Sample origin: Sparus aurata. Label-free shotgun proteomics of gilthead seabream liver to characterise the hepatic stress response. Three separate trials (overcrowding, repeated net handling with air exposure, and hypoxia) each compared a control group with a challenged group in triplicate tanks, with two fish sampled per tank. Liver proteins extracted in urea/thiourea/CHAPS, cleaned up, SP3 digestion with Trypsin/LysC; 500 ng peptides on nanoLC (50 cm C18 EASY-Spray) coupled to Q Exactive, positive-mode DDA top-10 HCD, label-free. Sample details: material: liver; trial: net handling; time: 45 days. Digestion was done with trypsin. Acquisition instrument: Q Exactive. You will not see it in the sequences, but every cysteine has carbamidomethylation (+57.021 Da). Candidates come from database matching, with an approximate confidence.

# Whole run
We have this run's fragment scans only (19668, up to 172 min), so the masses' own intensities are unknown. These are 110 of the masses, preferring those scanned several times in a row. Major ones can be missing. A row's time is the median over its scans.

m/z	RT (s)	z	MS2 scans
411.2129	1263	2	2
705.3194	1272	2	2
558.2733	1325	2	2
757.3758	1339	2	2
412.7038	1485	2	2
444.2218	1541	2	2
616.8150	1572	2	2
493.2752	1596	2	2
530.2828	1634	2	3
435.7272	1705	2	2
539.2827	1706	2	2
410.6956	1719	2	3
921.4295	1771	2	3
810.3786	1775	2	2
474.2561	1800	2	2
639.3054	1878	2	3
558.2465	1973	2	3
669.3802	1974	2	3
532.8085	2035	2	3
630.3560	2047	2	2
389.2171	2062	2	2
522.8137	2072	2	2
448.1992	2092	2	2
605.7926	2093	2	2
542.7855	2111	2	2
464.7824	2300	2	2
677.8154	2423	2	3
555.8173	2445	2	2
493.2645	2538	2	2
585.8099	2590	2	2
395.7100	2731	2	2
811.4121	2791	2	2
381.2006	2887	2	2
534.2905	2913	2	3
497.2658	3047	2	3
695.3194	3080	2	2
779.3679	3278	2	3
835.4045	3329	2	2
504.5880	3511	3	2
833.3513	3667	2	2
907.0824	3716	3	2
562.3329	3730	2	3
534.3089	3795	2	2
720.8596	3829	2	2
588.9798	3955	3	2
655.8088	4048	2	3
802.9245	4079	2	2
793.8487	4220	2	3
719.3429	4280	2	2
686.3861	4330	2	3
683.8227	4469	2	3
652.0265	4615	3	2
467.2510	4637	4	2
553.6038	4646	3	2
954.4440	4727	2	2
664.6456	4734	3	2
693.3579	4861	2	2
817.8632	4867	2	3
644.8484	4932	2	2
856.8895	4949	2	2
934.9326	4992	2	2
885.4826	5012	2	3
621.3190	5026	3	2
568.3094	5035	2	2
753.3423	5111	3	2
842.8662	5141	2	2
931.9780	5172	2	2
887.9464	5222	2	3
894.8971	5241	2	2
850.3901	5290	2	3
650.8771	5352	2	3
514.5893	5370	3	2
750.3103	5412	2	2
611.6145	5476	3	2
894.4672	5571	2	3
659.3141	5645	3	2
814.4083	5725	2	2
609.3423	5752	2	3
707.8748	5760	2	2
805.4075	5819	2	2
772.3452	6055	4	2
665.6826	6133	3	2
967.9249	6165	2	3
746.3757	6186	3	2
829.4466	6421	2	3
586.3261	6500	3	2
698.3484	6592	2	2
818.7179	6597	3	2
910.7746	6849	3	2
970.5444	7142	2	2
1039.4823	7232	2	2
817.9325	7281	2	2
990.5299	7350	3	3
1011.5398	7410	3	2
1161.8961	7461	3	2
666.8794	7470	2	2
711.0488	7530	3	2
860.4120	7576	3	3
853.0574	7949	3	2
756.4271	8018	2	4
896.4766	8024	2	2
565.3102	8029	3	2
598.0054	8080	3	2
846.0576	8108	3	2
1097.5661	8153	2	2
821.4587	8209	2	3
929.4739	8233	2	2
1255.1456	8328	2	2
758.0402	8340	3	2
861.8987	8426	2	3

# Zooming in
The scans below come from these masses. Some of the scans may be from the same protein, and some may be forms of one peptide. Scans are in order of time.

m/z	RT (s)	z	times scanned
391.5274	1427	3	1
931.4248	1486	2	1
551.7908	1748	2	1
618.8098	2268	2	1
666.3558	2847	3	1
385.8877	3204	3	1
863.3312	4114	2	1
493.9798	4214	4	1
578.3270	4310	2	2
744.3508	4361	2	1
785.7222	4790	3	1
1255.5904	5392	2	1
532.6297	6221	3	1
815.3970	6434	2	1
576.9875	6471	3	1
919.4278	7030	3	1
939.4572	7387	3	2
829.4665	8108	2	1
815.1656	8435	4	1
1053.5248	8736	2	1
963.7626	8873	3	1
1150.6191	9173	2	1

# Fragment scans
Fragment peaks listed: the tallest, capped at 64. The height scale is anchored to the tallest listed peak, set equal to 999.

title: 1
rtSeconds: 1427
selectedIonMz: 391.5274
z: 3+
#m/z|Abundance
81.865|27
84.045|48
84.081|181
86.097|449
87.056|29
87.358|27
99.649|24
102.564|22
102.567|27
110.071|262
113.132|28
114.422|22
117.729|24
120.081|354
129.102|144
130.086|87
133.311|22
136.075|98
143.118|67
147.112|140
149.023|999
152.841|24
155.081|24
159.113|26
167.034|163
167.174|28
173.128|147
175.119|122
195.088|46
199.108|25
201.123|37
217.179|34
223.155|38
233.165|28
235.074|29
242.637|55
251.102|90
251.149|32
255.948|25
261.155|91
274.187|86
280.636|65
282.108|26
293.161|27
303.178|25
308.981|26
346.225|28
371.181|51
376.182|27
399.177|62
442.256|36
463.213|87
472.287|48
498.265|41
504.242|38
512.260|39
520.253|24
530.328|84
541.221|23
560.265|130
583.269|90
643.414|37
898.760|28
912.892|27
Best match: GHGFITPSDGGK
P(correct): 99%
Fragment assignments: L/I immonium (86.097); F immonium (120.081); H immonium (110.071); K-NH3 immonium (84.081); y1-H2O (129.102); y1 (147.112); y6 (560.265); y3 (261.155); y5 (463.213); y1-NH3 (130.086); y6++ (280.636); b4 (399.177); a4 (371.181); b2 (195.088); b5 (512.260); y4 (376.182)

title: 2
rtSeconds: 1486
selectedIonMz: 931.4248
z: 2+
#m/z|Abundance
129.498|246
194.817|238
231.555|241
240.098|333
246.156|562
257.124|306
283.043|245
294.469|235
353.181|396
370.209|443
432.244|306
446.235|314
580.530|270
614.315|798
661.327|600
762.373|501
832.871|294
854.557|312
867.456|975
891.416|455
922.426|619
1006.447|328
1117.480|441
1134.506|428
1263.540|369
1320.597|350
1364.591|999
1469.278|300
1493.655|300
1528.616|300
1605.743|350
Best match: QQLQTEQDETSQAEAR
P(correct): 90%
Fragment assignments: y12 (1364.591); prec-H2O++ (922.426); y6 (661.327); y2 (246.156); y7 (762.373); y8 (891.416); b3 (370.209); y10-NH3 (1117.480); y10 (1134.506); b3-NH3 (353.181); y11 (1263.540); y14 (1605.743); b2-NH3 (240.098); y9 (1006.447); y4 (446.235); b2 (257.124)

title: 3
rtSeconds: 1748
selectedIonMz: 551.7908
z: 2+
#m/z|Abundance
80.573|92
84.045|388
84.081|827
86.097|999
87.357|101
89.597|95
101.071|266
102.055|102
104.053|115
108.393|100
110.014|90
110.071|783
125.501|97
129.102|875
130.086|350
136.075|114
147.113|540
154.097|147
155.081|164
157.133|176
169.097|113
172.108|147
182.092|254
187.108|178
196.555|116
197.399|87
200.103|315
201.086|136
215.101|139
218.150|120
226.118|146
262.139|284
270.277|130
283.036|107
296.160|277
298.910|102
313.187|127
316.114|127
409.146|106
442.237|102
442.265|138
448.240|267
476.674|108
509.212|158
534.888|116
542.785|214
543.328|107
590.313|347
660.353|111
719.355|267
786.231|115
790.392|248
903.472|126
Best match: QALAEAASVDK
P(correct): 99%
Fragment assignments: L/I immonium (86.097); y1-H2O (129.102); K-NH3 immonium (84.081); y1 (147.113); E-H2O immonium (84.045); y1-NH3 (130.086); y6 (590.313); b2 (200.103); y2 (262.139); b3-NH3 (296.160); y7 (719.355); y4 (448.240); a1 (101.071); b2-H2O (182.092); y8 (790.392); prec-H2O++ (542.785); int. SV (187.108); a2 (172.108); int. VD (215.101); int. AE (201.086); b3 (313.187); y9 (903.472); int. SV-H2O (169.097); E immonium (102.055)

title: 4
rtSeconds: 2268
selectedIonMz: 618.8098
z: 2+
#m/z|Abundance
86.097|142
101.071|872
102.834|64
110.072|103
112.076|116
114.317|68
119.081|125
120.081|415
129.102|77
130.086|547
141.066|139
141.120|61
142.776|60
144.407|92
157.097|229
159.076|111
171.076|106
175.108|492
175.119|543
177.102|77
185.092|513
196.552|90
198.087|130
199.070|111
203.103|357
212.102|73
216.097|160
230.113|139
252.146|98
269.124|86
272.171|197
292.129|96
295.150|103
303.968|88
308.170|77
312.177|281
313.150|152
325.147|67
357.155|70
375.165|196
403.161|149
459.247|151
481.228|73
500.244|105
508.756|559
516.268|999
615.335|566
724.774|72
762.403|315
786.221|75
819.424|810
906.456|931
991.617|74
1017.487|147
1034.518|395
Best match: TTQSGFVGFHR
P(correct): 99%
Fragment assignments: y4 (516.268); y8 (906.456); Q immonium (101.071); y7 (819.424); y5 (615.335); y9-H2O++ (508.756); y1 (175.119); b2-H2O (185.092); a2 (175.108); F immonium (120.081); y9 (1034.518); b2 (203.103); y6 (762.403); y2 (312.177); int. VG (157.097); int. QS (216.097); b3-H2O (313.150); y3 (459.247); y9-NH3 (1017.487); int. TQ (230.113); int. QS-H2O (198.087); y2-NH3 (295.150); H immonium (110.072); int. SGF (292.129); int. VG-CO (129.102); y5++ (308.170); int. TQ-H2O (212.102)

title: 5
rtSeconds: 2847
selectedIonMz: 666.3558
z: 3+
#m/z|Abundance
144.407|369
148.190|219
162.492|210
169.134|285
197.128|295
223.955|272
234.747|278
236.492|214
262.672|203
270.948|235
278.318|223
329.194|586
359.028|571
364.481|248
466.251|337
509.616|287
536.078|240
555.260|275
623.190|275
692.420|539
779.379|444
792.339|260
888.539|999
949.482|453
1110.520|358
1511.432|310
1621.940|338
Best match: ATAHAQAQLGCPVIIHPGR
P(correct): 90%
Fragment assignments: y8 (888.539); y3 (329.194); y6 (692.420); b10 (949.482); b8 (779.379); y4 (466.251); b11++ (555.260)

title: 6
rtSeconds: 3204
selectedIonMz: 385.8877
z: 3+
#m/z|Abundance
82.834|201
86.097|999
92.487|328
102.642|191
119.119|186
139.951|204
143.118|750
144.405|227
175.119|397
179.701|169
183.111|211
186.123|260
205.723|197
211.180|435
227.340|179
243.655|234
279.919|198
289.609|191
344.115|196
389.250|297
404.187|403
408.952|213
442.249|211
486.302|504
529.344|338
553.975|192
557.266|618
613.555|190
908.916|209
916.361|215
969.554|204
Best match: GIDRDLPTLR
P(correct): 99%
Fragment assignments: L/I immonium (86.097); a2 (143.118); b5 (557.266); y4 (486.302); y1 (175.119); y3 (389.250); y3-H2O++ (186.123); y4++ (243.655)

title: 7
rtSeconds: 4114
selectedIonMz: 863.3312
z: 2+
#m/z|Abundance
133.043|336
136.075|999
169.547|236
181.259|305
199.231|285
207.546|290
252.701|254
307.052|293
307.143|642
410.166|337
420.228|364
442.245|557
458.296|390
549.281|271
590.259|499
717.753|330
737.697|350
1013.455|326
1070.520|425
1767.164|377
Best match: YNDCCSDYIDICK
P(correct): 90%
Fragment assignments: Y immonium (136.075); y2 (307.143); y3 (420.228); C(cam) immonium (133.043); y8 (1013.455)

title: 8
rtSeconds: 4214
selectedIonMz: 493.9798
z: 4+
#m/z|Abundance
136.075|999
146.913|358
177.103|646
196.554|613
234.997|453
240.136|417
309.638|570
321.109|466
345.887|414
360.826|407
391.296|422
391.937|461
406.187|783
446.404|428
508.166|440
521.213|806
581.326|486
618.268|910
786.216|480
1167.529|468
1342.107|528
Best match: N[Deamidated]GVEHVHAFIYSPDACR
P(correct): 60%
Fragment assignments: Y immonium (136.075); y5 (618.268); y4 (521.213); y3 (406.187); y5++ (309.638)

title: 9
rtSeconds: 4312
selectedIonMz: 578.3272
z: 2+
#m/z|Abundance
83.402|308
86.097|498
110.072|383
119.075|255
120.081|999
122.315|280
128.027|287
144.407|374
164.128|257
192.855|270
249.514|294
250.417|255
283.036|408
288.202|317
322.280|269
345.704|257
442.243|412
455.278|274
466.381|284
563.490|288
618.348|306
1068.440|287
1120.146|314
Best match: GIDRDLPTLR
P(correct): 60%
Fragment assignments: L/I immonium (86.097); b4 (442.243); y2 (288.202)

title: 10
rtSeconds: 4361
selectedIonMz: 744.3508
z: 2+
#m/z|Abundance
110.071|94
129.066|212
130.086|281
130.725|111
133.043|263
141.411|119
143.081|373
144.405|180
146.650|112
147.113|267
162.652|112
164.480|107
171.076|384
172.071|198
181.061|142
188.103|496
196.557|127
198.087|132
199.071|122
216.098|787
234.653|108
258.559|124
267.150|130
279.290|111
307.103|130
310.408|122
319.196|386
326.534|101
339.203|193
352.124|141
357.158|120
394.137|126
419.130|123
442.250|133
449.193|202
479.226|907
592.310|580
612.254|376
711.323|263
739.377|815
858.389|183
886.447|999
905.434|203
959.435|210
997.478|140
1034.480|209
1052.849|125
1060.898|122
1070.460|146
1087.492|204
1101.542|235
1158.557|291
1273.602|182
Best match: NTNGSQFFLCTAK
P(correct): 99%
Fragment assignments: y7 (886.447); y4 (479.226); y6 (739.377); b2 (216.098); y5 (592.310); a2 (188.103); y3 (319.196); y10 (1158.557); y1-NH3 (130.086); y1 (147.113); C(cam) immonium (133.043); y9 (1101.542); int. NG (172.071); y8-NH3 (997.478); b2-H2O (198.087); b2-NH3 (199.071)

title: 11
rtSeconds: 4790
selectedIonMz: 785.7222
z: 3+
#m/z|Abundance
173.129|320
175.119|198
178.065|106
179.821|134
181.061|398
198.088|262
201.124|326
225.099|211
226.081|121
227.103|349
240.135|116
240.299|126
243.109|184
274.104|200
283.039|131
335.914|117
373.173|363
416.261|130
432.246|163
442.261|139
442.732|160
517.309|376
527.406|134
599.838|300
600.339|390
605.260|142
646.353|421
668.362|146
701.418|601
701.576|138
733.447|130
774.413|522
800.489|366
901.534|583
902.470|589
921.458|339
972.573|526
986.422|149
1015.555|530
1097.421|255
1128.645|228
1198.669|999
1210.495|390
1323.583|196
Best match: QNPYACHENLLLQQETAAVR
P(correct): 90%
Fragment assignments: y8 (902.470); y9 (1015.555); y7 (774.413); y6 (646.353); b10-NH3 (1210.495); y5 (517.309); int. ETAA (373.173); b9-NH3 (1097.421); y10 (1128.645); b2-H2O (225.099); y1 (175.119); b11-NH3 (1323.583); b2 (243.109); y8-H2O++ (442.732); b10-H2O++ (605.260); y4 (416.261); b2-NH3 (226.081)

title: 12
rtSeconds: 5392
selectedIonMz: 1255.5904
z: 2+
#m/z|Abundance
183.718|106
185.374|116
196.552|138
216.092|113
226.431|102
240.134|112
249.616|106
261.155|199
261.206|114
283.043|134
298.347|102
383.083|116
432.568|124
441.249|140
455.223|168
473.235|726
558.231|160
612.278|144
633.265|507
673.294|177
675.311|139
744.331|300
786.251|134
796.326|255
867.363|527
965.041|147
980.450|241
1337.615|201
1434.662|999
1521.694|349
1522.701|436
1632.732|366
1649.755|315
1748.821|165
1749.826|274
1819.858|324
Best match: SVSGCSLAVQSPGGSGVLAYCPDGGK
P(correct): 90%
Fragment assignments: y15 (1434.662); y5 (473.235); y8 (867.363); y6 (633.265); y16 13C (1522.701); y17-NH3 (1632.732); y16 (1521.694); y19 (1819.858); y17 (1649.755); b8-H2O (744.331); y18 13C (1749.826); y7 (796.326); y9 (980.450); y14 (1337.615); y3 (261.155); b7-H2O (673.294); y5-H2O (455.223); y18 (1748.821)

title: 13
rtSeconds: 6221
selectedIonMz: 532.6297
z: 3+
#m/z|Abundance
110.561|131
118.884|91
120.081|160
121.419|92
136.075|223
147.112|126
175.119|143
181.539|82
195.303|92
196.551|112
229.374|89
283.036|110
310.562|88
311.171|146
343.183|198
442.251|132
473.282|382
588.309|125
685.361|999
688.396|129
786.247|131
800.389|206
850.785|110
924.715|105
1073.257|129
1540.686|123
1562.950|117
Best match: VQTVVGLVDPDQLGR
P(correct): 90%
Fragment assignments: y6 (685.361); y4 (473.282); y7 (800.389); y6++ (343.183); b3-H2O (311.171); y1 (175.119); y5 (588.309)

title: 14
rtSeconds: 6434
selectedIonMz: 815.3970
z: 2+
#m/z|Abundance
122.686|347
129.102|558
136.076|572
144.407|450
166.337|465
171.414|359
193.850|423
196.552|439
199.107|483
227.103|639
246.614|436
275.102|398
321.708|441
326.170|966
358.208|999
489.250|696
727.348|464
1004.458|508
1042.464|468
Best match: VPEVDEIEMVMPNK
P(correct): 90%
Fragment assignments: y3 (358.208); b3 (326.170); y4 (489.250); y1-H2O (129.102); b9 (1042.464)

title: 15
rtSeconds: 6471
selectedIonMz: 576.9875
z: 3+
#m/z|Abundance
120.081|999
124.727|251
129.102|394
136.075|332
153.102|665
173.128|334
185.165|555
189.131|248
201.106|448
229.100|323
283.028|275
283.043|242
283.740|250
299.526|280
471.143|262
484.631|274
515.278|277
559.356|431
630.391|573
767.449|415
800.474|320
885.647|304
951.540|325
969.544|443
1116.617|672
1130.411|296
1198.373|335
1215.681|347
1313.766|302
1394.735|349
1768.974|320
Best match: IPMATVFTTHATLLGR
P(correct): 90%
Fragment assignments: F immonium (120.081); y10 (1116.617); y6 (630.391); y9 (969.544); y5 (559.356); y7 (767.449); y11 (1215.681); y9-H2O (951.540)

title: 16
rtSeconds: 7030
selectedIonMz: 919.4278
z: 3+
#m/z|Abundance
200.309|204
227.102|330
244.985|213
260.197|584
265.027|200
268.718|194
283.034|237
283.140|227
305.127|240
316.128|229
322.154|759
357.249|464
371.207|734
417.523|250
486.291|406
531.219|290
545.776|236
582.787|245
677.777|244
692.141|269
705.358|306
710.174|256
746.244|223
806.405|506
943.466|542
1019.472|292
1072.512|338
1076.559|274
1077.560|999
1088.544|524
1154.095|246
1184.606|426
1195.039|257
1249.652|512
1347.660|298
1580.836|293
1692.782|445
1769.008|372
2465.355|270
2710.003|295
Best match: AIWYWGSAEGCQYLQHTCTSPLK
P(correct): 90%
Fragment assignments: b3 (371.207); y2 (260.197); y8 (943.466); y7 (806.405); y3 (357.249); y14 (1692.782); y10 (1184.606); y6 (705.358); y11 (1347.660)

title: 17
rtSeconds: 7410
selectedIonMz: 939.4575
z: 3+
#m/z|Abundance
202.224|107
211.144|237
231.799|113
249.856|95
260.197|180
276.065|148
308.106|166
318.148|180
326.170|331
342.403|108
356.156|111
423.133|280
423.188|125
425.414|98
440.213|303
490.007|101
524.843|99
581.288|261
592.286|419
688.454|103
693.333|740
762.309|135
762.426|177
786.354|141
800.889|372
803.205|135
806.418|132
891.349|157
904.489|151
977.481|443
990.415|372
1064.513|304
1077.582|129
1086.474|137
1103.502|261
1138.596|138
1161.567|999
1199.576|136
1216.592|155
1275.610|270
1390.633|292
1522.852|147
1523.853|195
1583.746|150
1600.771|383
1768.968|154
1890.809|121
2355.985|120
Best match: M[Oxidation]GLSNQDEVLLPLDNPSGNITGTVCR
P(correct): 99%
Fragment assignments: y11 (1161.567); y6 (693.333); y9 (977.481); y5 (592.286); y15 (1600.771); b9 (990.415); y15++ (800.889); int. PLD (326.170); y10 (1064.513); int. PLDN (440.213); y13 (1390.633); y12 (1275.610); b10 (1103.502); y11++ (581.288); int. LP (211.144); b3 (318.148); b8 (891.349); b11 (1216.592); y15-NH3 (1583.746); b10-NH3 (1086.474); b7 (762.309); y7 (806.418); int. NPSG (356.156)

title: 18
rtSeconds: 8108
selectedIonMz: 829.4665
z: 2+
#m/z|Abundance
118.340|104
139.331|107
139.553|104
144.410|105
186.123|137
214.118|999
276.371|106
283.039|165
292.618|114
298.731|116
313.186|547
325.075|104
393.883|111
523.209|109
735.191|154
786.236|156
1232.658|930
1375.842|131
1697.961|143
Best match: VNVIPSLAEAYVNLR
P(correct): 60%
Fragment assignments: b2 (214.118); y11 (1232.658); b3 (313.186); a2 (186.123)

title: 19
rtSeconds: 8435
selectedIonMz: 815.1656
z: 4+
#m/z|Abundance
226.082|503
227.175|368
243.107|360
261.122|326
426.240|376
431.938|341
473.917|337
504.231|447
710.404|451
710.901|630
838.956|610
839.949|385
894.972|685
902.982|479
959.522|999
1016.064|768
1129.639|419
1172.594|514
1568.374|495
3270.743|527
Best match: QNPYACHENLLLQQETAAVRDELLLYR
P(correct): 90%
Fragment assignments: y16++ (959.522); y17++ (1016.064); y12++ 13C (710.901); y14++ (838.956); b2-NH3 (226.082); y15++ (902.982); y12++ (710.404); y19++ (1129.639); int. LL (227.175); b2 (243.107); int. PY (261.122)

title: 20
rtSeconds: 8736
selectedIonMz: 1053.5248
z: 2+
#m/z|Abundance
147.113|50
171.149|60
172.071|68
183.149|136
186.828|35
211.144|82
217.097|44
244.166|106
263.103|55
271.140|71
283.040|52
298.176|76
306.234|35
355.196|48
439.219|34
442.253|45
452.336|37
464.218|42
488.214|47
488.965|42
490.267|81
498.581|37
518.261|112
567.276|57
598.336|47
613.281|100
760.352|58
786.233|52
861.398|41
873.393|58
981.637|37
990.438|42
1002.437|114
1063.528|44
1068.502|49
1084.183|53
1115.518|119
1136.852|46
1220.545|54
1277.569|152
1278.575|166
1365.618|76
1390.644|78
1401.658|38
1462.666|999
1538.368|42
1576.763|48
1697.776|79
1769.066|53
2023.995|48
Best match: VVPLSGYIGMVETFSSYEK
P(correct): 99%
Fragment assignments: y11 (1277.569); y5 (613.281); y15 (1697.776); y12 (1390.644); a2 (171.149); y6 (760.352); y10 (1220.545); y1 (147.113); y8 (990.438); y7 (861.398); y3 (439.219)
Likely also present: FDVGNLPSYIECDLYFR [z=2] - b2 (263.103); y4 (598.336); y6 (873.393); y7 (1002.437); y8 (1115.518); y9 (1278.575); y10 (1365.618); y11 (1462.666)

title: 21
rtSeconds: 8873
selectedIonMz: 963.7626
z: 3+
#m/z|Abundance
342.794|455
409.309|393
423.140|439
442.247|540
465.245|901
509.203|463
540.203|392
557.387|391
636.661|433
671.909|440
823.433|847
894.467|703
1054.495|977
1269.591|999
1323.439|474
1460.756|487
Best match: GVDVCSTVCAVEDDISQCASSALNGFK
P(correct): 60%
Fragment assignments: y12 (1269.591); y10 (1054.495); y4 (465.245); y8 (823.433); y9 (894.467)

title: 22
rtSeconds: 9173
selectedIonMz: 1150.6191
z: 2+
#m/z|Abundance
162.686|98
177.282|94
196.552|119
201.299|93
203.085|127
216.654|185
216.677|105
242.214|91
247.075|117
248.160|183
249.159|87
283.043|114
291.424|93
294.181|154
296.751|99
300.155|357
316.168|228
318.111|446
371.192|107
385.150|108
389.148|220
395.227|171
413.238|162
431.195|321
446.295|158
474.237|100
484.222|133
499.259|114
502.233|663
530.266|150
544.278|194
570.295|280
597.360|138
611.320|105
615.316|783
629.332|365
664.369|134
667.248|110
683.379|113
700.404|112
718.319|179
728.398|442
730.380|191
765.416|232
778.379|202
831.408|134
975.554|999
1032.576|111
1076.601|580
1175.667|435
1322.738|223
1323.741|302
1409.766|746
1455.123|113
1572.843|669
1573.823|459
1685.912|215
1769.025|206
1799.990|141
Best match: ALDMALLYSFVTPLTSMVVTK
P(correct): 99%
Fragment assignments: y9 (975.554); b6 (615.316); y13 (1409.766); y14 (1572.843); b5 (502.233); y10 (1076.601); int. DMA (318.111); b7 (728.398); y11 (1175.667); int. PLTSMV (629.332); b3 (300.155); b4 (431.195); y12 13C (1323.741); y7 (765.416); int. MAL (316.168); y12 (1322.738); y15 (1685.912); y2 (248.160); int. TPLT (413.238); y4 (446.295); int. PLTSM (530.266); y6 (664.369); b5-H2O (484.222); int. MA (203.085); int. DM (247.075); a7 (700.404); a5 (474.237)

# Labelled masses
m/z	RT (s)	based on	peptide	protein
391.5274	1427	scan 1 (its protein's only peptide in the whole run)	GHGFITPSDGGK	carhsp1 (rests on one peptide)
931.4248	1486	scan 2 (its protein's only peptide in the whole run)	QQLQTEQDETSQAEAR	RNF170 (rests on one peptide)
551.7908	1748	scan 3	QALAEAASVDK	KYAT3
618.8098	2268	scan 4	TTQSGFVGFHR	uox
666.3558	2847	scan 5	ATAHAQAQLGCPVIIHPGR	PTER
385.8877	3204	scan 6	GIDRDLPTLR	PTER
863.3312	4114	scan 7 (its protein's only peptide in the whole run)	YNDCCSDYIDICK	ENDOU (rests on one peptide)
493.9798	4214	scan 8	N[Deamidated]GVEHVHAFIYSPDACR (uncertain)	uox, if the peptide is right
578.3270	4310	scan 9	GIDRDLPTLR (uncertain)	PTER, if the peptide is right
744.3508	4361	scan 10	NTNGSQFFLCTAK	Peptidyl-prolyl cis-trans isomerase (A0A671YJV0)
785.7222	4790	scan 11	QNPYACHENLLLQQETAAVR	PTER
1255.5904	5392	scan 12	SVSGCSLAVQSPGGSGVLAYCPDGGK	aldh16a1
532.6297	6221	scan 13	VQTVVGLVDPDQLGR	PTER
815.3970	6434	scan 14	VPEVDEIEMVMPNK	uox
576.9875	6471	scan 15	IPMATVFTTHATLLGR	GYS2
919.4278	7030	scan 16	AIWYWGSAEGCQYLQHTCTSPLK	aldh16a1
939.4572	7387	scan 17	M[Oxidation]GLSNQDEVLLPLDNPSGNITGTVCR	uox
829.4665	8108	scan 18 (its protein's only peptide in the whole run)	VNVIPSLAEAYVNLR (uncertain)	pm20d1.2, if the peptide is right (rests on one peptide)
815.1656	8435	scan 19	QNPYACHENLLLQQETAAVRDELLLYR	PTER
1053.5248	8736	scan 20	VVPLSGYIGMVETFSSYEK	Si:ch211-93g23.2 (A0A671Y8Z8)
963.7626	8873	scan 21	GVDVCSTVCAVEDDISQCASSALNGFK (uncertain)	aldh16a1, if the peptide is right
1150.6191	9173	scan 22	ALDMALLYSFVTPLTSMVVTK	ITIH3

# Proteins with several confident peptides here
- Scans 4, 14 and 17: 3 peptides of Uricase (uox, A0A671YRD6). These scans cover residues 160-170, 245-258 and 268-293 of its 299 residues. Scan 8 may belong here too.
- Scans 5, 6, 11, 13 and 19: 5 peptides of N-acetyltaurine hydrolase (PTER, A0A671VWX0). These scans cover residues 8-22, 62-88, 102-111 and 186-204 of its 349 residues. Scan 9 may belong here too.
- Scans 12 and 16: 2 peptides of Aldehyde dehydrogenase 16 family, member A1 (aldh16a1, A0A671X9Q7). These scans cover residues 527-552 and 732-754 of its 799 residues. Scan 21 may belong here too.